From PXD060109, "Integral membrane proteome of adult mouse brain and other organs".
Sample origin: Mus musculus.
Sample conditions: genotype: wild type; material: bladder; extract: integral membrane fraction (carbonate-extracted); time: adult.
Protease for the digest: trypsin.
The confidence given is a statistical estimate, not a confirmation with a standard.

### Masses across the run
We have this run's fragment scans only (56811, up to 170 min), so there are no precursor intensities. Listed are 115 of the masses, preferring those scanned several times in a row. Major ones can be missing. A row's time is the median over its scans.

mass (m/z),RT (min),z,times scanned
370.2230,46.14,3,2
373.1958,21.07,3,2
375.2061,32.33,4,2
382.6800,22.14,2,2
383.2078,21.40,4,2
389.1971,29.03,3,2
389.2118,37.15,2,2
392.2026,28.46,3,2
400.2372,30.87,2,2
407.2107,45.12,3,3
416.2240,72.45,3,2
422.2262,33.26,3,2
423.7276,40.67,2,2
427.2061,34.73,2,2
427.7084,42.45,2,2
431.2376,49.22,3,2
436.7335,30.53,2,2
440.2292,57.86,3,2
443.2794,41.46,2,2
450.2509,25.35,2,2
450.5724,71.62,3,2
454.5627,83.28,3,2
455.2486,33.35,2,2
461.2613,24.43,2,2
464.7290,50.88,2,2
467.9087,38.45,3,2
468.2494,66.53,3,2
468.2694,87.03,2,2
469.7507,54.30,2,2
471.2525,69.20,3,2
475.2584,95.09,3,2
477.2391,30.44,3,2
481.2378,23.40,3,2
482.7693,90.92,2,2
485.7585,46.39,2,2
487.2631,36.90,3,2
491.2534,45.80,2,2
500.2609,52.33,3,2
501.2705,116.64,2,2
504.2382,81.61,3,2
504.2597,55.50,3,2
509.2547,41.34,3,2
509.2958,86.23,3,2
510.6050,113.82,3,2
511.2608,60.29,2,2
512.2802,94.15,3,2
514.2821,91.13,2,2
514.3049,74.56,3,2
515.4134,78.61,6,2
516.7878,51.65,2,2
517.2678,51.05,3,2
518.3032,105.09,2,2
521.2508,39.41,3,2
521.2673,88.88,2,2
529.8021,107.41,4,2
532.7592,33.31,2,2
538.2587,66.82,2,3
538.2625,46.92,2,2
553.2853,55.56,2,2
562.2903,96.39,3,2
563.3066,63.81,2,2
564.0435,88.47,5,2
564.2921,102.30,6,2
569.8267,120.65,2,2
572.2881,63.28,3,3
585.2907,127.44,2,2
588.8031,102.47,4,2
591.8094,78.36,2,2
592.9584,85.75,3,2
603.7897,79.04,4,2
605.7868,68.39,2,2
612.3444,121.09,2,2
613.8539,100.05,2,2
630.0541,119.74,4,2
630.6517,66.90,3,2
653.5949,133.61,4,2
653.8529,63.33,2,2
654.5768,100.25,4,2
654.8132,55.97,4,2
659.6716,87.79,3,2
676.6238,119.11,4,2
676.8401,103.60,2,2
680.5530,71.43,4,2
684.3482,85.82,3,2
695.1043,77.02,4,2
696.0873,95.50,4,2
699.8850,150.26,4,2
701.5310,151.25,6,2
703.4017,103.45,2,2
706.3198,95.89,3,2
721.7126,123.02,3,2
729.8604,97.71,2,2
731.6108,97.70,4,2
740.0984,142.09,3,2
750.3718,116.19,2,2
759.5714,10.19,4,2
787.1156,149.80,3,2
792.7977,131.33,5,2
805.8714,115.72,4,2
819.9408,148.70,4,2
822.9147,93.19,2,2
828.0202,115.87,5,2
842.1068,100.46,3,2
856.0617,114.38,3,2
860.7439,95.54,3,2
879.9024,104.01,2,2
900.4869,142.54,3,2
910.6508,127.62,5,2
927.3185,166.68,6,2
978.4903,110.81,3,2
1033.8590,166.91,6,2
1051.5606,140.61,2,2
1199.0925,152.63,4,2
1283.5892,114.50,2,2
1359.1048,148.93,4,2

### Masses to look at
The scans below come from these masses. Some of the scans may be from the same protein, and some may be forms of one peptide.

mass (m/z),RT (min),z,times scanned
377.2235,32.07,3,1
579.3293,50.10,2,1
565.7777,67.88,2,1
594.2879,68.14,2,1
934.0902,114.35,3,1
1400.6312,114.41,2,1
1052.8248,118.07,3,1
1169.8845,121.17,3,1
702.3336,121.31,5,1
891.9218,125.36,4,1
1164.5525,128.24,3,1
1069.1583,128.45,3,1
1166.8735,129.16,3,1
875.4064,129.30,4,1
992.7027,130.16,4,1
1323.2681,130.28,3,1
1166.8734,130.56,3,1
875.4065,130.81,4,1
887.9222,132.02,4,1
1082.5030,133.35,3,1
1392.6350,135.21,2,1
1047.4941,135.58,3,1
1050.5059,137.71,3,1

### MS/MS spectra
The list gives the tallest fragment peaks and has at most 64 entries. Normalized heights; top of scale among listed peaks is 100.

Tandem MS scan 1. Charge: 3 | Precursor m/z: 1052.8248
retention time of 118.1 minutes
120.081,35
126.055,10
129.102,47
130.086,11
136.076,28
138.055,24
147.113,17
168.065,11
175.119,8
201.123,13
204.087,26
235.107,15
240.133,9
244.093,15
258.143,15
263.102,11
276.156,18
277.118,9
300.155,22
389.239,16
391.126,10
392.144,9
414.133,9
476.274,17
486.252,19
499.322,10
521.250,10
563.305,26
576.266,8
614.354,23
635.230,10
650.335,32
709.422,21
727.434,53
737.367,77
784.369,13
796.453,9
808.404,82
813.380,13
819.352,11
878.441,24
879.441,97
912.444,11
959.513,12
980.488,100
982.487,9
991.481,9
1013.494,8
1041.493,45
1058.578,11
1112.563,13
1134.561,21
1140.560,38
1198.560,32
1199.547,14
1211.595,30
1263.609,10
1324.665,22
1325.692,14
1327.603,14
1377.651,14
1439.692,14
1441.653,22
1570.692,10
Peaks accounted for: immonium F 120.081, y1-18 129.102, y1-17 130.086, immonium Y 136.076, y1 147.113, a2 201.123, internal DF-28 235.107, internal EN 244.093, y2-18 258.143, internal DF 263.102, y2 276.156, internal FE 277.118, internal ALD 300.155, y3 389.239, internal NEM(ox) 391.126, internal DFE 392.144, internal C(triox)YV 414.133, y4 476.274, b4 486.252, internal IKEK 499.322, b8^2+ 521.250, y5 563.305, b5 614.354, y6 650.335, b6-18 709.422, b6 727.434, y7 737.367, y8 808.404, y9 879.441, y10 980.488, a8 1013.494, b8 1041.493, a9 1112.563, y12-64 1134.561, b9 1140.560, y12 1198.560, b10 1211.595, y13-64 1263.609, y13 1327.603, y14-64 1377.651, y14 1441.653, y15 1570.692
Possible sequences:
1) DIKEKLC(triox)YVALDFENEM(ox)ATAASSSSLEK, 90%
Source protein: Actin, gamma-enteric smooth muscle (Actg2, P63268) (or a close relative)

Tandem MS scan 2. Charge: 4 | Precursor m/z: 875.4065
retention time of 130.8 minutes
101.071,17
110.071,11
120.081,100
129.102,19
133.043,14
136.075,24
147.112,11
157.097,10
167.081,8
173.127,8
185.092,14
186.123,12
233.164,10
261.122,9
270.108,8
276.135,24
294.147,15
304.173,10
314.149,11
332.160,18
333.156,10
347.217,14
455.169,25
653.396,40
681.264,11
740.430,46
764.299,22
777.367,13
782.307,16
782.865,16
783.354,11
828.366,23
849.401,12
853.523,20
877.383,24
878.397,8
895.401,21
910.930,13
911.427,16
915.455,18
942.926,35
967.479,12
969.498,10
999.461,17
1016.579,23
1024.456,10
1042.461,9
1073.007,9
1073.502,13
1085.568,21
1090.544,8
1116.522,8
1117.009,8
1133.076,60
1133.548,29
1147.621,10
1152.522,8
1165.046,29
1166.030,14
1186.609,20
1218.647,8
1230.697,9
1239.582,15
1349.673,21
Peaks accounted for: immonium Q 101.071, immonium H 110.071, immonium F 120.081, y1-18 129.102, immonium Y 136.075, y1 147.112, y2-18 276.135, y2 294.147, b2 304.173, internal PSF-18 314.149, internal PSF 332.160, b3 455.169, b5 681.264, b6-18 764.299, b6 782.307, b7-18 877.383, b7 895.401, y17-64^2+ 910.930, y17-64^2+ 13C 911.427, y17^2+ 942.926, y18^2+ 999.461, b8-18 1024.456, b8 1042.461, y19^2+ 1073.007, y19^2+ 13C 1073.502, y20^2+ 1116.522, b9-18 1152.522, y21^2+ 1165.046, y10 1239.582
Possible sequences:
1) FRC(triox)PETLFQPSFIGMESAGIHETTYNSIM(ox)K, 40%
2) none of these, 60%
Source protein: Actin, gamma-enteric smooth muscle (Actg2, P63268) (or a close relative), if the peptide is right

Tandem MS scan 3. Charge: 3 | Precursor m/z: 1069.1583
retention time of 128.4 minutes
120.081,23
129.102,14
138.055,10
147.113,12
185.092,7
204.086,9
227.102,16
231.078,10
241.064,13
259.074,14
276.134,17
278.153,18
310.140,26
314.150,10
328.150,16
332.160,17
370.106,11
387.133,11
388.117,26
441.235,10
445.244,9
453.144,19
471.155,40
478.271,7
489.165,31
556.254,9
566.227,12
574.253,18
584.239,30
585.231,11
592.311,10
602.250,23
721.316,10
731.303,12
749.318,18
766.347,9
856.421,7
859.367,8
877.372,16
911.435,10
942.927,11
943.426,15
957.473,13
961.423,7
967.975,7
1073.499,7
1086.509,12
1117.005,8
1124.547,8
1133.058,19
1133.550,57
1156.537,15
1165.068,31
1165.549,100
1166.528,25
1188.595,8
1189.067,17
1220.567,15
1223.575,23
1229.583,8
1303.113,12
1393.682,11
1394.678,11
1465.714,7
Peaks accounted for: nothing assigned
Possible sequences: no confident match

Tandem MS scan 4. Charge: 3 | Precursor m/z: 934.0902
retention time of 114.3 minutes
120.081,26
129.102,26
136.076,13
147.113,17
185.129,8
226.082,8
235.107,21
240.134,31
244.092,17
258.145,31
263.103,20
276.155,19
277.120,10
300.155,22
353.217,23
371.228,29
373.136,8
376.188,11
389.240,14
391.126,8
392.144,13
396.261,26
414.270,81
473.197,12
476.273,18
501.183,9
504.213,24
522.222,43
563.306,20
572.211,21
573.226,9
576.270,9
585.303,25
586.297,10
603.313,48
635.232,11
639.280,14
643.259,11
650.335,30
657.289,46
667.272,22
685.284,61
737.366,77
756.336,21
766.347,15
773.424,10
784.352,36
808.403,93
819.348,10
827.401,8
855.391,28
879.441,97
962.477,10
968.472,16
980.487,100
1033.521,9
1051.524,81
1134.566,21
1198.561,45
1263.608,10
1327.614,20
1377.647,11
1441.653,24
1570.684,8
Compared with scan 1, the neutral mass is about 356.20 Da lighter. Shared peaks include scan 1's y7, y8, y9, y10, y12, y13, y14 and y15. Moved by the same mass: that scan's b5 to 258.145 (b2 here), b6 to 371.228 (b3 here), b8 to 685.284 (b5 here), b9 to 784.352 (b6 here), b10 to 855.391 (b7 here).
Peaks accounted for: immonium F 120.081, y1-18 129.102, immonium Y 136.076, y1 147.113, internal AL 185.129, internal EN-18 226.082, internal DF-28 235.107, b2-18 240.134, internal EN 244.092, b2 258.145, internal DF 263.103, y2 276.155, internal FE 277.120, internal ALD 300.155, b3-18 353.217, b3 371.228, internal ENE 373.136, internal LDF 376.188, y3 389.240, internal NEM(ox) 391.126, internal DFE 392.144, y4 476.273, b4-18 504.213, b4 522.222, y5 563.306, y6 650.335, a5 657.289, b5-18 667.272, b5 685.284, y7 737.366, b6-18 766.347, b6 784.352, y8 808.403, a7 827.401, b7 855.391, y9 879.441, y10-18 962.477, b8 968.472, y10 980.487, y11-18 1033.521, y11 1051.524, y12-64 1134.566, y12 1198.561, y13-64 1263.608, y13 1327.614, y14-64 1377.647, y14 1441.653, y15 1570.684
Possible sequences:
1) EKLC(triox)YVALDFENEM(ox)ATAASSSSLEK, 90%
Source protein: Actin, gamma-enteric smooth muscle (Actg2, P63268) (or a close relative)

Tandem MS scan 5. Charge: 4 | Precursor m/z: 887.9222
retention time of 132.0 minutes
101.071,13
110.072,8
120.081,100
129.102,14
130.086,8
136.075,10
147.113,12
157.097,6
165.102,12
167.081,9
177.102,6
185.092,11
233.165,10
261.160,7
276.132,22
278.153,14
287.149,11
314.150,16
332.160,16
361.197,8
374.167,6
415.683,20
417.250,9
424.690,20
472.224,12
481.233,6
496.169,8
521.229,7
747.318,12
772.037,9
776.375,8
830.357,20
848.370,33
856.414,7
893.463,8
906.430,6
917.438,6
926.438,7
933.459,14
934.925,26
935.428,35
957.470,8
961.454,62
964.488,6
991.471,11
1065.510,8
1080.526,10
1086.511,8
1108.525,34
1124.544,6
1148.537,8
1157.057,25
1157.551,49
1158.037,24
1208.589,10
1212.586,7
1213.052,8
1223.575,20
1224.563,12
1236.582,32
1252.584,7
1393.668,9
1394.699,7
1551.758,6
Peaks accounted for: immonium Q 101.071, immonium H 110.072, immonium F 120.081, y1-18 129.102, y1-17 130.086, immonium Y 136.075, y1 147.113, internal PS-28 157.097, internal PS-18 167.081, a1 177.102, internal PS 185.092, internal LF-28 233.165, internal LF 261.160, internal FQ 276.132, y2 278.153, internal PSF-18 314.150, internal PSF 332.160, b2 361.197, b5^2+ 374.167, b6-18^2+ 415.683, b6^2+ 424.690, b7-18^2+ 472.224, b7^2+ 481.233, b3 521.229, b5 747.318, y14^2+ 776.375, b6-18 830.357, b6 848.370, y7 856.414, y16^2+ 906.430, b15-17^2+ 926.438, a7 933.459, y17^2+ 934.925, y17^2+ 13C 935.428, y8 957.470, b7 961.454, y18^2+ 991.471, a8 1080.526, y9 1086.511, b8 1108.525, y21-17^2+ 1148.537, y21^2+ 1157.057, y21^2+ 13C 1157.551, a9 1208.589, y10 1223.575, b9 1236.582, y12 1393.668, y14 1551.758
Possible sequences:
1) (cam)-FRC(cam)PETLFQPSFIGMESAGIHETTYNSIMK, 70%
2) none of these, 30%
Source protein: Actin, gamma-enteric smooth muscle (Actg2, P63268) (or a close relative), if the peptide is right

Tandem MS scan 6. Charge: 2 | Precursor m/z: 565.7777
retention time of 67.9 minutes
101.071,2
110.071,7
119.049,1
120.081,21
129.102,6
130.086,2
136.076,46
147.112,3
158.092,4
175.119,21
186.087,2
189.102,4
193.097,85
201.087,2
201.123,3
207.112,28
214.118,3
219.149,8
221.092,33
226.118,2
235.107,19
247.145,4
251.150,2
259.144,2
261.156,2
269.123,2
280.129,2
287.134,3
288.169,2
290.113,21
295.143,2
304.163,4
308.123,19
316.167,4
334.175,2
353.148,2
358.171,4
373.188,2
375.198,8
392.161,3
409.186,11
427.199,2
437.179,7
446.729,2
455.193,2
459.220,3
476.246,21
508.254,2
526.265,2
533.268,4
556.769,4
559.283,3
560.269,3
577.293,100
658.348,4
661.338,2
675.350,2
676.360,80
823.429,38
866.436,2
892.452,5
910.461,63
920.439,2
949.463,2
Peaks accounted for: immonium F 120.081, immonium Y 136.076, y1-17 158.092, y1 175.119, a2 193.097, internal AE 201.087, internal VT 201.123, internal SF-28 207.112, internal FV-28 219.149, b2 221.092, internal SF 235.107, internal FV 247.145, a3 280.129, y2-17 287.134, b3-18 290.113, y2 304.163, b3 308.123, internal SFV-18 316.167, internal SFV 334.175, y3-17 358.171, y3 375.198, a4 427.199, b4-18 437.179, y8-18^2+ 446.729, b4 455.193, y4-17 459.220, y4 476.246, parent-18^2+ 556.769, y5-18 559.283, y5-17 560.269, y5 577.293, y6-18 658.348, y6 676.360, y7 823.429, y8-18 892.452, y8 910.461
Possible sequences:
1) GYSFVTTAER, 99%
Source protein: Actin, gamma-enteric smooth muscle (Actg2, P63268) (or a close relative)

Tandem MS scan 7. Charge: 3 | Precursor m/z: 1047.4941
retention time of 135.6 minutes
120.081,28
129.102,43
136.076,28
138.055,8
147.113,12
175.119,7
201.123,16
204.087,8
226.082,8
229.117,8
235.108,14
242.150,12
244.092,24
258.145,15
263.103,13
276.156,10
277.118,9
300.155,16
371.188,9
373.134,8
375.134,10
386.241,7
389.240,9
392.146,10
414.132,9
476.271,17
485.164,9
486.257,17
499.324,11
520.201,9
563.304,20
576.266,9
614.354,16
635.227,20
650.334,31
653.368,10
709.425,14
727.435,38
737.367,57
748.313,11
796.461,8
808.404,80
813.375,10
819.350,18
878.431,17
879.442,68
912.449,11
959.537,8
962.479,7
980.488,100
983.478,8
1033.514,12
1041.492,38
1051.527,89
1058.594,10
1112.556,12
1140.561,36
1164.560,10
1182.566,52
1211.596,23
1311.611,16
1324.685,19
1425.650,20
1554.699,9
Against scan 1, this peptide measures about 15.99 Da lighter. Shared peaks include that scan's y3, y4, y5, y6, y7, y8, y9 and y10. Shifted by that mass: that scan's y12 to 1182.566, y13 to 1311.611, y14 to 1425.650, y15 to 1554.699.
Peaks accounted for: immonium F 120.081, y1-18 129.102, immonium Y 136.076, y1 147.113, a2 201.123, internal EN-18 226.082, b2 229.117, internal DF-28 235.108, internal EN 244.092, y2-18 258.145, internal DF 263.103, y2 276.156, internal FE 277.118, internal ALD 300.155, internal ENE 373.134, internal NEM 375.134, internal KEK 386.241, y3 389.240, internal DFE 392.146, internal C(triox)YV 414.132, y4 476.271, b4 486.257, internal IKEK 499.324, internal FENE 520.201, y5 563.304, b5 614.354, y6 650.334, b6-18 709.425, b6 727.435, y7 737.367, y8 808.404, b7 878.431, y9 879.442, y10-18 962.479, y10 980.488, y11-18 1033.514, b8 1041.492, y11 1051.527, b9 1140.561, y12-18 1164.560, y12 1182.566, b10 1211.596, y13 1311.611, b11 1324.685, y14 1425.650, y15 1554.699
Possible sequences:
1) DIKEKLC(triox)YVALDFENEMATAASSSSLEK, 90%
Source protein: Actin, gamma-enteric smooth muscle (Actg2, P63268) (or a close relative)

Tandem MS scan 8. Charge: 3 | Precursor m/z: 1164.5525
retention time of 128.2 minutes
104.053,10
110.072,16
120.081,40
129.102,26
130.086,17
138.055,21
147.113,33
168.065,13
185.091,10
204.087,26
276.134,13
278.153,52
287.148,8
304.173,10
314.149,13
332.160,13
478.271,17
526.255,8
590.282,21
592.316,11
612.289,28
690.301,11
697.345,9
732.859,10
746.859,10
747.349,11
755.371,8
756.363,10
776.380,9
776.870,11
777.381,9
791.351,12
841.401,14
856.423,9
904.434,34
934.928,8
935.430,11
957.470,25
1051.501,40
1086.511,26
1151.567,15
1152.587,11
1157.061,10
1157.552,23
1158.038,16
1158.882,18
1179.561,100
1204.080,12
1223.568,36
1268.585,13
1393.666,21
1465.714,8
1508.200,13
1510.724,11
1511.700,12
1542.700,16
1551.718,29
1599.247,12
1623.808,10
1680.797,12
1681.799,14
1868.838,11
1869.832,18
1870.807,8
Peaks accounted for: immonium M 104.053, immonium H 110.072, immonium F 120.081, y1-18 129.102, y1-17 130.086, y1 147.113, internal PS 185.091, internal FQ 276.134, y2 278.153, b2-17 287.148, b2 304.173, internal PSF-18 314.149, internal PSF 332.160, y4 478.271, b8^2+ 526.255, b9^2+ 590.282, y5 592.316, y10^2+ 612.289, b5 690.301, y12^2+ 697.345, y13^2+ 732.859, b12-18^2+ 746.859, b12-17^2+ 747.349, y6 755.371, y14^2+ 776.380, b6 791.351, y7 856.423, b7 904.434, y17^2+ 934.928, y17^2+ 13C 935.430, y8 957.470, b8 1051.501, y9 1086.511, a9 1151.567, y21^2+ 1157.061, parent-17^3+ 1158.882, b9 1179.561, y10 1223.568, y12 1393.666, b12 1510.724, b27-17^2+ 1542.700, b28-17^2+ 1599.247, b13 1623.808, b14 1680.797, b14 13C 1681.799, y17 1868.838, y17 13C 1869.832
Possible sequences:
1) FRC(cam)PETLFQPSFIGMESAGIHETTYNSIMK, 99%
Source protein: Actin, gamma-enteric smooth muscle (Actg2, P63268) (or a close relative)

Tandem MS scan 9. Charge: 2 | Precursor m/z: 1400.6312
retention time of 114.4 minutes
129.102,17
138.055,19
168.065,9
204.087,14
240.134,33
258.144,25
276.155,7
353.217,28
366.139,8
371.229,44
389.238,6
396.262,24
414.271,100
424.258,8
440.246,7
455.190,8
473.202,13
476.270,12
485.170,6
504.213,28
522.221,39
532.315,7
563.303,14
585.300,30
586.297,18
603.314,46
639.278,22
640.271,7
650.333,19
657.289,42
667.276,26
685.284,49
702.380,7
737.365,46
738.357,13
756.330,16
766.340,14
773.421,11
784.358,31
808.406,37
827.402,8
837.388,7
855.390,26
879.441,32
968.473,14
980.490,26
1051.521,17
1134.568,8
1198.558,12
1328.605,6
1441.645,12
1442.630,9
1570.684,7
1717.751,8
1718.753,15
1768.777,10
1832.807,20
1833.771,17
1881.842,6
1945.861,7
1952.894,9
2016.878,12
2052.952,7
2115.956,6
Same neutral mass as scan 4, in a different charge state and at about the same time. Shared peaks include scan 4's y7, y8, y9, y10, y11, y12, y14 and y15.
Peaks accounted for: y1-18 129.102, b2-18 240.134, b2 258.144, y2 276.155, b3-18 353.217, b3 371.229, y3 389.238, y4 476.270, internal C(triox)YVA 485.170, b4-18 504.213, b4 522.221, y5 563.303, y6 650.333, a5 657.289, b5-18 667.276, b5 685.284, y7 737.365, b6-18 766.340, b6 784.358, y8 808.406, b7 855.390, y9 879.441, b8 968.473, y10 980.490, y11 1051.521, y12-64 1134.568, y12 1198.558, y14 1441.645, y15 1570.684, y16 1717.751, y16 13C 1718.753, y17-64 1768.777, y18 1945.861, y19-64 1952.894, y20 2115.956
Possible sequences:
1) EKLC(triox)YVALDFENEM(ox)ATAASSSSLEK, 90%
Source protein: Actin, gamma-enteric smooth muscle (Actg2, P63268) (or a close relative)

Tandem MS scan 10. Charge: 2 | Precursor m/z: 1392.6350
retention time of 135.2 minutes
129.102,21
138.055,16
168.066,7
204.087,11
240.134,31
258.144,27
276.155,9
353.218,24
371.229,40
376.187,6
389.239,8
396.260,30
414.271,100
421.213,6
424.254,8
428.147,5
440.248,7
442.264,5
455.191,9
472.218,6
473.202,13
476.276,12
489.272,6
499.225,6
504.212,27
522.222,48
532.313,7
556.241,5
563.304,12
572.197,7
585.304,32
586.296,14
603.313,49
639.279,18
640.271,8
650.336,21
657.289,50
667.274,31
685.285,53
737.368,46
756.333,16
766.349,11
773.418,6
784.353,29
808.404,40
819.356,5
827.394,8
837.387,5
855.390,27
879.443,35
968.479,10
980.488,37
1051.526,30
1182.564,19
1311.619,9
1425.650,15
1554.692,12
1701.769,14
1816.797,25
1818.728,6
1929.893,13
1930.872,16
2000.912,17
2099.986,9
Compared with scan 9, this peptide measures about 15.99 Da lighter. Shared peaks include that scan's y4, y5, y6, y7, y8, y9, y10 and y11. Shifted by that mass: scan 9's y12 to 1182.564, y14 to 1425.650, y15 to 1554.692, y16 to 1701.769, y18 to 1929.893.
Peaks accounted for: y1-18 129.102, b2-18 240.134, b2 258.144, y2 276.155, b3-18 353.218, b3 371.229, internal LDF 376.187, y3 389.239, internal LC(triox)Y 428.147, y4 476.276, b4-18 504.212, b4 522.222, internal KLC(triox)Y 556.241, y5 563.304, y6 650.336, a5 657.289, b5-18 667.274, b5 685.285, y7 737.368, b6-18 766.349, b6 784.353, y8 808.404, a7 827.394, b7-18 837.387, b7 855.390, y9 879.443, b8 968.479, y10 980.488, y11 1051.526, y12 1182.564, y13 1311.619, y14 1425.650, y15 1554.692, y16 1701.769, y17 1816.797, y18 1929.893, y19 2000.912, y20 2099.986
Possible sequences:
1) EKLC(triox)YVALDFENEMATAASSSSLEK, 90%
Source protein: Actin, gamma-enteric smooth muscle (Actg2, P63268) (or a close relative)

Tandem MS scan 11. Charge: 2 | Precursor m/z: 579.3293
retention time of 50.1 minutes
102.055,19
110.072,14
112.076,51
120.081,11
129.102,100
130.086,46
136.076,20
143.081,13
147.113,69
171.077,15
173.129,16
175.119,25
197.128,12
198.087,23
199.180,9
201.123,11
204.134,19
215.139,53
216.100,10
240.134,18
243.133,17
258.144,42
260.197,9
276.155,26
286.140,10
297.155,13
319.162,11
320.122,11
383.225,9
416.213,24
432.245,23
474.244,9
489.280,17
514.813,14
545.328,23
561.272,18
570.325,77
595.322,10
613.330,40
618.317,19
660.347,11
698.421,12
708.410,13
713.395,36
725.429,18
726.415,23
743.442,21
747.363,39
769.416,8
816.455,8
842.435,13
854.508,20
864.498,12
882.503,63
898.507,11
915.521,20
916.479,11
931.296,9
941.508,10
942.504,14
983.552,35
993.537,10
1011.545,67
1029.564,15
Peaks accounted for: a1 102.055, y1-18 129.102, y1-17 130.086, y1 147.113, a2 215.139, b2 243.133, y2-18 258.144, y2 276.155, internal K(fo)E 286.140, y3 432.245, y8^2+ 514.813, y4 545.328, parent-18^2+ 570.325, b5-18 595.322, b5 613.330, a6 698.421, b6 726.415, y6 816.455, a7 854.508, b7-18 864.498, b7 882.503, y7 915.521, a8 983.552, b8-18 993.537, b8 1011.545
Possible sequences:
1) EIVRDIK(fo)EK, 90%
Source protein: Actin, gamma-enteric smooth muscle (Actg2, P63268) (or a close relative)

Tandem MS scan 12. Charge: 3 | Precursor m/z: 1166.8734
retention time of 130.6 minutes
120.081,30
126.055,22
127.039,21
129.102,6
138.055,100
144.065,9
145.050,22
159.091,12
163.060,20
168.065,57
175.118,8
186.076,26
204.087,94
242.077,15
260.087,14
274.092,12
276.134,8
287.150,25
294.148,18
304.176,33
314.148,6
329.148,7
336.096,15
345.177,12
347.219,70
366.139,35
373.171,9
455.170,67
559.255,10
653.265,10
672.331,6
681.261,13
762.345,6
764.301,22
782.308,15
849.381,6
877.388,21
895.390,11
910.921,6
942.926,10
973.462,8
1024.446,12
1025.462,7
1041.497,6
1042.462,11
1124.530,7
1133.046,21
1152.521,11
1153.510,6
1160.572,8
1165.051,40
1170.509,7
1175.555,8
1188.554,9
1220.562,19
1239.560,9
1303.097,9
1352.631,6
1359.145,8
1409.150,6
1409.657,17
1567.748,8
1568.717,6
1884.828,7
Peaks accounted for: immonium F 120.081, y1-18 129.102, y2-18 276.134, b2-17 287.150, y2 294.148, b2 304.176, b3 455.170, a5 653.265, b5 681.261, b6-18 764.301, b6 782.308, b7-18 877.388, b7 895.390, y17-64^2+ 910.921, y17^2+ 942.926, y8 973.462, b8-18 1024.446, b8 1042.462, y21-64^2+ 1133.046, b9-18 1152.521, b9-17 1153.510, y21^2+ 1165.051, b9 1170.509, y22-17^2+ 1220.562, y10 1239.560, y11 1352.631, y24^2+ 1359.145, y12 1409.657, y14 1567.748, y17 1884.828
Possible sequences:
1) FRC(triox)PETLFQPSFIGMESAGIHETTYNSIM(ox)K, 40%
2) none of these, 60%
Source protein: Actin, gamma-enteric smooth muscle (Actg2, P63268) (or a close relative), if the peptide is right

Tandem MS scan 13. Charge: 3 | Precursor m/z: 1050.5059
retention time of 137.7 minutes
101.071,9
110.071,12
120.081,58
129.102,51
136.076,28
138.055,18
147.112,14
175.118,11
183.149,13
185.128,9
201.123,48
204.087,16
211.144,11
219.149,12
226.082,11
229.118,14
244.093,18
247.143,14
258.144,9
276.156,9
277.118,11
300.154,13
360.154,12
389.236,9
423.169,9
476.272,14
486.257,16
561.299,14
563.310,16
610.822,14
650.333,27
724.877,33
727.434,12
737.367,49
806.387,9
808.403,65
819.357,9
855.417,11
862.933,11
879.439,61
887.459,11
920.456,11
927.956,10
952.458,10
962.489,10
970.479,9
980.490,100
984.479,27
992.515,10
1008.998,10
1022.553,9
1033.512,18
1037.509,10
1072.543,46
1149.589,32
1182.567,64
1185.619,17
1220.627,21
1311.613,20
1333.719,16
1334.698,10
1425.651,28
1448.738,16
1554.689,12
Against scan 7, the neutral mass is about 9.04 Da heavier. Recurring here: scan 7's y7, y8, y9, y10, y12, y13, y14 and y15. Moved by the same mass: scan 7's b7 to 887.459, b9 to 1149.589, b10 to 1220.627, b11 to 1333.719.
Peaks accounted for: immonium F 120.081, y1-18 129.102, immonium Y 136.076, y1 147.112, internal AL 185.128, a2 201.123, internal EN-18 226.082, b2 229.118, internal EN 244.093, y2-18 258.144, y2 276.156, internal FE 277.118, internal ALD 300.154, y3 389.236, internal C(cam)YV 423.169, y4 476.272, b4 486.257, y5 563.310, b10^2+ 610.822, y6 650.333, b12^2+ 724.877, b6 727.434, y7 737.367, y8 808.403, b14^2+ 862.933, y9 879.439, b7 887.459, y10-18 962.489, y10 980.490, b16^2+ 984.479, b8-17 1033.512, b9 1149.589, y12 1182.567, b10 1220.627, y13 1311.613, b11 1333.719, y14 1425.651, b12 1448.738, y15 1554.689
Possible sequences:
1) DIKEKLC(cam)YVALDFENEMATAASSSSLEK, 99%
Source protein: Actin, gamma-enteric smooth muscle (Actg2, P63268) (or a close relative)

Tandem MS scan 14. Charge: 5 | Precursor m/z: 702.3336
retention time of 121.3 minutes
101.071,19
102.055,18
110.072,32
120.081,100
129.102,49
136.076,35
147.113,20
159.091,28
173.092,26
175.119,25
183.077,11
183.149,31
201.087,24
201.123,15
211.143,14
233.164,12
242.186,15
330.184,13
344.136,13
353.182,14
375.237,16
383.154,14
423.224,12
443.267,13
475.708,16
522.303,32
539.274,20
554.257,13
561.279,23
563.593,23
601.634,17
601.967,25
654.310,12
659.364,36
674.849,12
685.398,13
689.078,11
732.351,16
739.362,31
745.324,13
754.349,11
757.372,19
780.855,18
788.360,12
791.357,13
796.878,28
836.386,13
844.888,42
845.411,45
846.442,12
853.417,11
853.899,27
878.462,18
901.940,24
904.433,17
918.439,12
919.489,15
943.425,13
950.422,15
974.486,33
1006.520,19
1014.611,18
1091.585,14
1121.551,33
Compared with scan 8, this peptide measures about 16.00 Da heavier. Shared peaks include that scan's b6, b7 and y1.
Peaks accounted for: immonium Q 101.071, immonium E 102.055, immonium H 110.072, immonium F 120.081, y1-18 129.102, immonium Y 136.076, y1 147.113, y13-17^2+ 732.351, y6-17 754.349, b6 791.357, b7 904.433
Possible sequences:
1) FRC(cam)PETLFQPSFIGMESAGIHETTYNSIM(ox)K, 50%
2) FRC(cam)PETLFQPSFIGM(ox)ESAGIHETTYNSIMK, 10%
3) none of these, 40%
The peaks do not settle the modification site.
Source protein: Actin, gamma-enteric smooth muscle (Actg2, P63268) (or a close relative), if the peptide is right

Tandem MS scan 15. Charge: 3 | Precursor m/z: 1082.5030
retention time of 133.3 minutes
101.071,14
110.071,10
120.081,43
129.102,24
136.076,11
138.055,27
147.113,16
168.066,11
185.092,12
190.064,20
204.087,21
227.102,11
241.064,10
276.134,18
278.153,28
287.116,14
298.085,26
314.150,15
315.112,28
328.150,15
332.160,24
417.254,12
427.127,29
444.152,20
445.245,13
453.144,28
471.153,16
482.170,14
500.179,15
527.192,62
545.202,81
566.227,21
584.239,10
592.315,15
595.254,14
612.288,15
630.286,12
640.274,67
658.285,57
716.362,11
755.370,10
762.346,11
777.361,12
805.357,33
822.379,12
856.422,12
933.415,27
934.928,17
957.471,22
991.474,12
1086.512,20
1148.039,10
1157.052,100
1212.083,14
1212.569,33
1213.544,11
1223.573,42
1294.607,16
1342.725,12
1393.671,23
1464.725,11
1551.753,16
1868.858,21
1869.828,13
Relative to scan 8, the neutral mass is about 246.15 Da lighter. Recurring here: that scan's y8, y9, y10, y10^2+, y12, y17, y17^2+ and y21^2+. Moved by the same mass: scan 8's b5 to 444.152 (b3 here), b6 to 545.202 (b4 here), b7 to 658.285 (b5 here), b8 to 805.357 (b6 here), b9 to 933.415 (b7 here).
Peaks accounted for: immonium Q 101.071, immonium H 110.071, immonium F 120.081, y1-18 129.102, immonium Y 136.076, y1 147.113, internal PS 185.092, a1 190.064, internal PE 227.102, internal FQ 276.134, y2 278.153, a2 287.116, internal PSF-18 314.150, b2 315.112, internal PET 328.150, internal PSF 332.160, b3 444.152, internal PSFI 445.245, b4-18 527.192, b4 545.202, y5 592.315, y10^2+ 612.288, b5-18 640.274, b5 658.285, internal PETLFQ 716.362, y6 755.370, a6 777.361, b6 805.357, y7 856.422, b7 933.415, y17^2+ 934.928, y8 957.471, y18^2+ 991.474, y9 1086.512, y21-18^2+ 1148.039, y21^2+ 1157.052, y22-18^2+ 1212.083, y22-17^2+ 1212.569, y10 1223.573, y23^2+ 1294.607, y12 1393.671, y13 1464.725, y14 1551.753, y17 1868.858
Possible sequences:
1) (cam)-C(cam)PETLFQPSFIGMESAGIHETTYNSIMK, 75%
2) none of these, 25%
Source protein: Actin, gamma-enteric smooth muscle (Actg2, P63268) (or a close relative), if the peptide is right

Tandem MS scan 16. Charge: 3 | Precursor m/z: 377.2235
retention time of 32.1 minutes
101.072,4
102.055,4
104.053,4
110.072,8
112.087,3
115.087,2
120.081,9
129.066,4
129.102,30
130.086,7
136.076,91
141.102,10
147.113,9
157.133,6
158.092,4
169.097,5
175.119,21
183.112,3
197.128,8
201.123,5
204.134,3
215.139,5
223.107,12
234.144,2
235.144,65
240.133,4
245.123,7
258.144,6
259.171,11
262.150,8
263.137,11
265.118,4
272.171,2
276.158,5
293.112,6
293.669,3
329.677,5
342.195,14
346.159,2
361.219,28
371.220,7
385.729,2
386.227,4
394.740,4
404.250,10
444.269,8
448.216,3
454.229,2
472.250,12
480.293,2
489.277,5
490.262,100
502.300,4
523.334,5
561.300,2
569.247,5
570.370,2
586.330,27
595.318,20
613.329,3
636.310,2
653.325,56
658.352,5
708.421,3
Against scan 11, this peptide measures about 28.00 Da lighter. The peaks in common include that scan's b5, y1 and y2. Moved by the same mass: that scan's y3 to 404.250.
Peaks accounted for: a1 102.055, immonium R-17 112.087, y1-18 129.102, y1-17 130.086, y1 147.113, a2 215.139, y2-18 258.144, y4^2+ 259.171, y2 276.158, parent-18^3+ 371.220, y6-18^2+ 385.729, y6-17^2+ 386.227, y6^2+ 394.740, y3 404.250, y7^2+ 444.269, b4-18 480.293, b5-18 595.318, b5 613.329
Possible sequences:
1) EIVRDIKEK, 90%
Source protein: Actin, gamma-enteric smooth muscle (Actg2, P63268) (or a close relative)

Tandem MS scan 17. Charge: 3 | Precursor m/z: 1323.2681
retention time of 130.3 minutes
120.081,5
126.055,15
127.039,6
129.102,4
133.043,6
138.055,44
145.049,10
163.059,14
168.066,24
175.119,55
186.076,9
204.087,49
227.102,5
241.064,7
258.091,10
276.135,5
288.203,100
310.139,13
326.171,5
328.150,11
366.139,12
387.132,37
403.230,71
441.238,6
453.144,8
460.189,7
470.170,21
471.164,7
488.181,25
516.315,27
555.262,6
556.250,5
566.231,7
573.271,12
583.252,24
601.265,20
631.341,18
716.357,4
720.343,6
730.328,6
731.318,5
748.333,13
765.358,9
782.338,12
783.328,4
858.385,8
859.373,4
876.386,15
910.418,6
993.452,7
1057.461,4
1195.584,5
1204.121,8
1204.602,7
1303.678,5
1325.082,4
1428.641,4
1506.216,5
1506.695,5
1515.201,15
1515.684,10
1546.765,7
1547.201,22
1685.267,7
Peaks accounted for: immonium F 120.081, a1 133.043, y1 175.119, internal PE 227.102, b2 258.091, internal FQ 276.135, y2 288.203, internal PET-18 310.139, internal PET 328.150, b3 387.132, y3 403.230, internal PETL 441.238, a4 460.189, b4-18 470.170, b4 488.181, y4 516.315, a5 573.271, b5-18 583.252, b5 601.265, y5 631.341, internal PETLFQ 716.357, a6 720.343, b6-18 730.328, b6 748.333, y6 782.338, b7-18 858.385, b7-17 859.373, b7 876.386, y8 1057.461
Possible sequences:
1) C(cam)PETLFQPSFIGMESAGIHETTYNSIM(ox)KC(triox)DIDIR, 35%
2) none of these, 65%
Source protein: Actin, gamma-enteric smooth muscle (Actg2, P63268) (or a close relative), if the peptide is right

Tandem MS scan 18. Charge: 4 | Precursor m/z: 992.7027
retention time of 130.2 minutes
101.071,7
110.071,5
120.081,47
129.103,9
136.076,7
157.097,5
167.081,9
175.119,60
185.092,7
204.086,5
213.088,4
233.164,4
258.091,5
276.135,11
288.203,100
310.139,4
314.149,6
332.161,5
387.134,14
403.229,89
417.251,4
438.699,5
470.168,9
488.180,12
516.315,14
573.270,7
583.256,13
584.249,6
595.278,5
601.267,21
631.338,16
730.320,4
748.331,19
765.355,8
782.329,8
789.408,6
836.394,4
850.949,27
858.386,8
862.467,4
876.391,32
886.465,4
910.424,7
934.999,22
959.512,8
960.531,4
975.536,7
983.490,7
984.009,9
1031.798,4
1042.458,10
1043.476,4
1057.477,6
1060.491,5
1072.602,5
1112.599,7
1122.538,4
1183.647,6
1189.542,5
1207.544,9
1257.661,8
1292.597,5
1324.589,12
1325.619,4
Peaks accounted for: immonium Q 101.071, immonium H 110.071, immonium F 120.081, immonium Y 136.076, internal PS-28 157.097, internal PS-18 167.081, y1 175.119, internal PS 185.092, b2 258.091, internal FQ 276.135, y2 288.203, internal PSF-18 314.149, internal PSF 332.161, b3 387.134, y3 403.229, b4-18 470.168, b4 488.180, y4 516.315, a5 573.270, b5-18 583.256, b5 601.267, y5 631.338, b6-18 730.320, b6 748.331, y6 782.329, b7-18 858.386, b7 876.391, y7 910.424, b9-18 1042.458, b19-17^2+ 1043.476, y8 1057.477, b9 1060.491, y19^2+ 1122.538, b10-18 1189.542, b10 1207.544, y23^2+ 1324.589
Possible sequences:
1) C(cam)PETLFQPSFIGMESAGIHETTYNSIM(ox)KC(triox)DIDIR, 80%
2) C(cam)PETLFQPSFIGM(ox)ESAGIHETTYNSIMKC(triox)DIDIR, 5%
3) none of these, 15%
The peaks do not settle the modification site.
Source protein: Actin, gamma-enteric smooth muscle (Actg2, P63268) (or a close relative)

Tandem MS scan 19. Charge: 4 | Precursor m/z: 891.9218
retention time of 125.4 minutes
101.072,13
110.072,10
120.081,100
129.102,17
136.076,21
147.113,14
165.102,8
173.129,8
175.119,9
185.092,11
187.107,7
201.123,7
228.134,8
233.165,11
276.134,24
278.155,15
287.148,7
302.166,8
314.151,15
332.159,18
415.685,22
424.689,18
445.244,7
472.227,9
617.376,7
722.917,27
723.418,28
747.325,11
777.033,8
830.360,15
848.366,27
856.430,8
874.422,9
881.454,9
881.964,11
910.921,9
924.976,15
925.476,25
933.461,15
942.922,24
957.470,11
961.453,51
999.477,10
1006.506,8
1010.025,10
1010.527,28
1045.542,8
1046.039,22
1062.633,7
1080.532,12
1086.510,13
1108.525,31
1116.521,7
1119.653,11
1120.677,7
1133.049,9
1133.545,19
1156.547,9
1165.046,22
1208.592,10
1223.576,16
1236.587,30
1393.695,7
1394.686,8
Peaks accounted for: immonium Q 101.072, immonium H 110.072, immonium F 120.081, y1-18 129.102, immonium Y 136.076, y1 147.113, internal SI-28 173.129, internal PS 185.092, internal SI 201.123, internal FQ 276.134, y2 278.155, internal PSF-18 314.151, internal PSF 332.159, b6-18^2+ 415.685, b6^2+ 424.689, internal PSFI 445.244, b7-18^2+ 472.227, b5 747.325, y21^3+ 777.033, b6-18 830.360, b6 848.366, y7 856.430, a7 933.461, y17^2+ 942.922, y8 957.470, b7 961.453, y18^2+ 999.477, a8 1080.532, y9 1086.510, b8 1108.525, y20^2+ 1116.521, y21-64^2+ 1133.049, y21-64^2+ 13C 1133.545, y21-17^2+ 1156.547, y21^2+ 1165.046, a9 1208.592, y10 1223.576, b9 1236.587, y12 1393.695, y12 13C 1394.686
Possible sequences:
1) (cam)-FRC(cam)PETLFQPSFIGM(ox)ESAGIHETTYNSIMK, 35%
2) FRC(cam)PE(cam)TLFQPSFIGM(ox)ESAGIHETTYNSIMK, 35%
3) none of these, 30%
The peaks do not settle the modification site.
Source protein: Actin, gamma-enteric smooth muscle (Actg2, P63268) (or a close relative), if the peptide is right

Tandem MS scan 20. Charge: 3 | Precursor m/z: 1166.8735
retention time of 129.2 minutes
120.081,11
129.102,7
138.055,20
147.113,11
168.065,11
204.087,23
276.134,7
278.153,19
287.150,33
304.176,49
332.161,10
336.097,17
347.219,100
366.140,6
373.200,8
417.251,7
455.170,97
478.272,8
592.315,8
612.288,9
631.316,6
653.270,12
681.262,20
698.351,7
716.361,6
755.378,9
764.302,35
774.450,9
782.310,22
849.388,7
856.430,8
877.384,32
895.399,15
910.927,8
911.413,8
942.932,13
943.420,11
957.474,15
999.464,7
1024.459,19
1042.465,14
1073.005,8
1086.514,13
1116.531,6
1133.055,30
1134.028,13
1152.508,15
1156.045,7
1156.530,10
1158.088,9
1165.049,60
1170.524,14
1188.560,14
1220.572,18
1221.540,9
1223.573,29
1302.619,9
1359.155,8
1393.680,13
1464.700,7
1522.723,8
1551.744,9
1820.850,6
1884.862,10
Against scan 8, this peptide measures about 6.96 Da heavier. Shared peaks include that scan's y5, y6, y7, y8, y9, y10, y10^2+ and y12.
Peaks accounted for: immonium F 120.081, y1-18 129.102, y1 147.113, internal FQ 276.134, y2 278.153, b2-17 287.150, b2 304.176, internal PSF 332.161, b3 455.170, y4 478.272, y5 592.315, y10^2+ 612.288, a5 653.270, b5 681.262, internal PETLFQ 716.361, y6 755.378, b6-18 764.302, b6 782.310, y7 856.430, b7-18 877.384, b7 895.399, y17-64^2+ 910.927, y17^2+ 942.932, y8 957.474, y18^2+ 999.464, b8-18 1024.459, b8 1042.465, y19^2+ 1073.005, y9 1086.514, y20^2+ 1116.531, y21-64^2+ 1133.055, b9-18 1152.508, y21-18^2+ 1156.045, y21-17^2+ 1156.530, y21^2+ 1165.049, b9 1170.524, y22-17^2+ 1220.572, y10 1223.573, y23^2+ 1302.619, y24^2+ 1359.155, y12 1393.680, y13 1464.700, y27^2+ 1522.723, y14 1551.744, y17-64 1820.850, y17 1884.862
Possible sequences:
1) FRC(triox)PETLFQPSFIGM(ox)ESAGIHETTYNSIMK, 90%
Source protein: Actin, gamma-enteric smooth muscle (Actg2, P63268) (or a close relative)

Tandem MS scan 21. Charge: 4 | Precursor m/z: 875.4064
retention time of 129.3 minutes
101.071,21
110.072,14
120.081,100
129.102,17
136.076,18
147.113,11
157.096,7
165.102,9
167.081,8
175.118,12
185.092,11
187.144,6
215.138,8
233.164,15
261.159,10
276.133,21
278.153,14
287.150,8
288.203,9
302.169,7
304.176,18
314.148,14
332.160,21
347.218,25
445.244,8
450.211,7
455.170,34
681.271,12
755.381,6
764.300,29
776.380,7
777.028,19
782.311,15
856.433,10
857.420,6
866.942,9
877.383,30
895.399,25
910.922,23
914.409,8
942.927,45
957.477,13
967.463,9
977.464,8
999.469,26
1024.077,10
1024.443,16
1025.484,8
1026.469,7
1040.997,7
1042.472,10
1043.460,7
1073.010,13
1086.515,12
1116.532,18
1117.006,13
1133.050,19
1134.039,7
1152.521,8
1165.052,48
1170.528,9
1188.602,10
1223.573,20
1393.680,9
The same neutral mass as scan 20, at another charge and at about the same time. Shared peaks include scan 20's y9, y10, y12, y17^2+, y18^2+, y19^2+, y20^2+ and y21^2+.
Peaks accounted for: immonium Q 101.071, immonium H 110.072, immonium F 120.081, y1-18 129.102, immonium Y 136.076, y1 147.113, internal PS-28 157.096, internal PS-18 167.081, internal PS 185.092, internal TL-28 187.144, internal TL 215.138, internal LF-28 233.164, internal LF 261.159, internal FQ 276.133, y2 278.153, b2-17 287.150, b2 304.176, internal PSF-18 314.148, internal PSF 332.160, internal PSFI 445.244, b3 455.170, b5 681.271, y6 755.381, b6-18 764.300, y14^2+ 776.380, y21^3+ 777.028, b6 782.311, y7 856.433, b7-18 877.383, b7 895.399, y16^2+ 914.409, y17^2+ 942.927, y8 957.477, y18^2+ 999.469, b8-18 1024.443, b8 1042.472, y19^2+ 1073.010, y9 1086.515, y20^2+ 1116.532, y21-64^2+ 1133.050, b9-18 1152.521, y21^2+ 1165.052, b9 1170.528, y10 1223.573, y12 1393.680
Possible sequences:
1) FRC(triox)PETLFQPSFIGM(ox)ESAGIHETTYNSIMK, 90%
Source protein: Actin, gamma-enteric smooth muscle (Actg2, P63268) (or a close relative)

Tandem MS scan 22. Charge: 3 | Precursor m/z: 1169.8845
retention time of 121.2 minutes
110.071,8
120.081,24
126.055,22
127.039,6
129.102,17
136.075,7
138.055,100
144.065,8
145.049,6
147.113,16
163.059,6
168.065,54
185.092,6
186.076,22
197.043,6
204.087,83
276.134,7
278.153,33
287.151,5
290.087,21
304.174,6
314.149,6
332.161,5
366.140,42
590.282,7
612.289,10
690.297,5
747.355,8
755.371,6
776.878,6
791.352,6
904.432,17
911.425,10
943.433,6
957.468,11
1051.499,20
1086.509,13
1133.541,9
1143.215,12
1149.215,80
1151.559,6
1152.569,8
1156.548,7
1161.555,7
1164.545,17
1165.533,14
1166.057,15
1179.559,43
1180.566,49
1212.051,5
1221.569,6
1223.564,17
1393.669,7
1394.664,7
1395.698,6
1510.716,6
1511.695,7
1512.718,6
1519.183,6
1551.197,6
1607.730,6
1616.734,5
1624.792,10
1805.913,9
Compared with scan 20, the neutral mass is about 9.03 Da heavier. Recurring here: that scan's y1, y2, y6, y8, y9, y10, y10^2+ and y12. Moved by the same mass: that scan's b5 to 690.297, b6 to 791.352, b7 to 904.432, b8 to 1051.499, b9 to 1179.559.
Peaks accounted for: immonium H 110.071, immonium F 120.081, y1-18 129.102, immonium Y 136.075, y1 147.113, y2 278.153, b2-17 287.151, b2 304.174, internal PSF-18 314.149, internal PSF 332.161, b9^2+ 590.282, y10^2+ 612.289, b5 690.297, b12-17^2+ 747.355, y6 755.371, b6 791.352, b7 904.432, y8 957.468, b8 1051.499, y9 1086.509, a9 1151.559, a9 13C 1152.569, b9-18 1161.555, b9 1179.559, b9 13C 1180.566, y10 1223.564, y12 1393.669, y12 13C 1394.664, b12 1510.716
Possible sequences:
1) FRC(cam)PETLFQPSFIGM(ox)ESAGIHETTYNSIMK, 90%
Source protein: Actin, gamma-enteric smooth muscle (Actg2, P63268) (or a close relative)

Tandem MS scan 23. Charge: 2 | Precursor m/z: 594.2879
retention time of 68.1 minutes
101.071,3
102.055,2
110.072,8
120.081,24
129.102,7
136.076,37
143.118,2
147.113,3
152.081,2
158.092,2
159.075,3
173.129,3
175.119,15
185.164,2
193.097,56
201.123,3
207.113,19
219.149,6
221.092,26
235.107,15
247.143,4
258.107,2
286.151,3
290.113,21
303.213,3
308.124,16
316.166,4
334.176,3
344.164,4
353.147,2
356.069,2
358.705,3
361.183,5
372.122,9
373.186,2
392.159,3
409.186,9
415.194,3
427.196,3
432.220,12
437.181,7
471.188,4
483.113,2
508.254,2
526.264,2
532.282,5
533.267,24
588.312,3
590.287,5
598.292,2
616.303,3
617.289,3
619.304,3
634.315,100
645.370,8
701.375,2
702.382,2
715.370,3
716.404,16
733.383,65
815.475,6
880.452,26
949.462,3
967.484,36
Against scan 6, this peptide measures about 57.02 Da heavier. Shared peaks include that scan's b2, b3 and y1. Moved by the same mass: scan 6's y2 to 361.183, y3 to 432.220, y4 to 533.267, y5 to 634.315, y6 to 733.383.
Peaks accounted for: immonium F 120.081, immonium Y 136.076, y1-17 158.092, internal VT-28 173.129, y1 175.119, a2 193.097, internal VT 201.123, internal SF-28 207.113, internal FV-28 219.149, b2 221.092, internal SF 235.107, internal FV 247.143, internal AE(cam) 258.107, b3-18 290.113, b3 308.124, internal SFV-18 316.166, internal SFV 334.176, y2 361.183, y3-17 415.194, y3 432.220, b4-18 437.181, y4 533.267, y5-18 616.303, y5-17 617.289, y5 634.315, y6-18 715.370, y6 733.383, y7 880.452, y8 967.484
Possible sequences:
1) GYSFVTTAE(cam)R, 90%
Source protein: Actin, gamma-enteric smooth muscle (Actg2, P63268) (or a close relative)

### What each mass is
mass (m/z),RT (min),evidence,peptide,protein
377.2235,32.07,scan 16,EIVRDIKEK,Actg2 (or a close relative)
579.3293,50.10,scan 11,EIVRDIK(fo)EK,Actg2 (or a close relative)
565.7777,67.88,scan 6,GYSFVTTAER,Actg2 (or a close relative)
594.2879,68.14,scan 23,GYSFVTTAE(cam)R,Actg2 (or a close relative)
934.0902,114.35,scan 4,EKLC(triox)YVALDFENEM(ox)ATAASSSSLEK,Actg2 (or a close relative)
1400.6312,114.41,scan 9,EKLC(triox)YVALDFENEM(ox)ATAASSSSLEK,Actg2 (or a close relative)
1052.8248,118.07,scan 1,DIKEKLC(triox)YVALDFENEM(ox)ATAASSSSLEK,Actg2 (or a close relative)
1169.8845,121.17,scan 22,FRC(cam)PETLFQPSFIGM(ox)ESAGIHETTYNSIMK,Actg2 (or a close relative)
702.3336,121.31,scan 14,FRC(cam)PETLFQPSFIGMESAGIHETTYNSIM(ox)K (uncertain),"Actg2 (or a close relative), if the peptide is right"
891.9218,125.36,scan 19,(cam)-FRC(cam)PETLFQPSFIGM(ox)ESAGIHETTYNSIMK (only a guess),"Actg2 (or a close relative), if the peptide is right"
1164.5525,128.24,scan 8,FRC(cam)PETLFQPSFIGMESAGIHETTYNSIMK,Actg2 (or a close relative)
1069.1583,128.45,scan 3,unknown,-
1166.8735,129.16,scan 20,FRC(triox)PETLFQPSFIGM(ox)ESAGIHETTYNSIMK,Actg2 (or a close relative)
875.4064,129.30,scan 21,FRC(triox)PETLFQPSFIGM(ox)ESAGIHETTYNSIMK,Actg2 (or a close relative)
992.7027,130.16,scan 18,C(cam)PETLFQPSFIGMESAGIHETTYNSIM(ox)KC(triox)DIDIR (site uncertain),Actg2 (or a close relative)
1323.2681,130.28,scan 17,C(cam)PETLFQPSFIGMESAGIHETTYNSIM(ox)KC(triox)DIDIR (only a guess),"Actg2 (or a close relative), if the peptide is right"
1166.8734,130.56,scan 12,FRC(triox)PETLFQPSFIGMESAGIHETTYNSIM(ox)K (only a guess),"Actg2 (or a close relative), if the peptide is right"
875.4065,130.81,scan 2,FRC(triox)PETLFQPSFIGMESAGIHETTYNSIM(ox)K (only a guess),"Actg2 (or a close relative), if the peptide is right"
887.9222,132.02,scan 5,(cam)-FRC(cam)PETLFQPSFIGMESAGIHETTYNSIMK (uncertain),"Actg2 (or a close relative), if the peptide is right"
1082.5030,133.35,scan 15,(cam)-C(cam)PETLFQPSFIGMESAGIHETTYNSIMK (uncertain),"Actg2 (or a close relative), if the peptide is right"
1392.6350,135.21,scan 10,EKLC(triox)YVALDFENEMATAASSSSLEK,Actg2 (or a close relative)
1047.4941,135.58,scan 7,DIKEKLC(triox)YVALDFENEMATAASSSSLEK,Actg2 (or a close relative)
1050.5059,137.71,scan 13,DIKEKLC(cam)YVALDFENEMATAASSSSLEK,Actg2 (or a close relative)

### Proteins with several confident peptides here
- Scans 1, 4, 6, 7, 8, 9, 10, 11, 13, 16, 18, 20, 21, 22 and 23: 6 peptides of Actin, gamma-enteric smooth muscle (Actg2, P63268). These scans cover residues 198-239 and 256-291 of its 376 residues. Each could also come from a close relative. Scans 2, 5, 12, 14, 15, 17 and 19 may belong here too.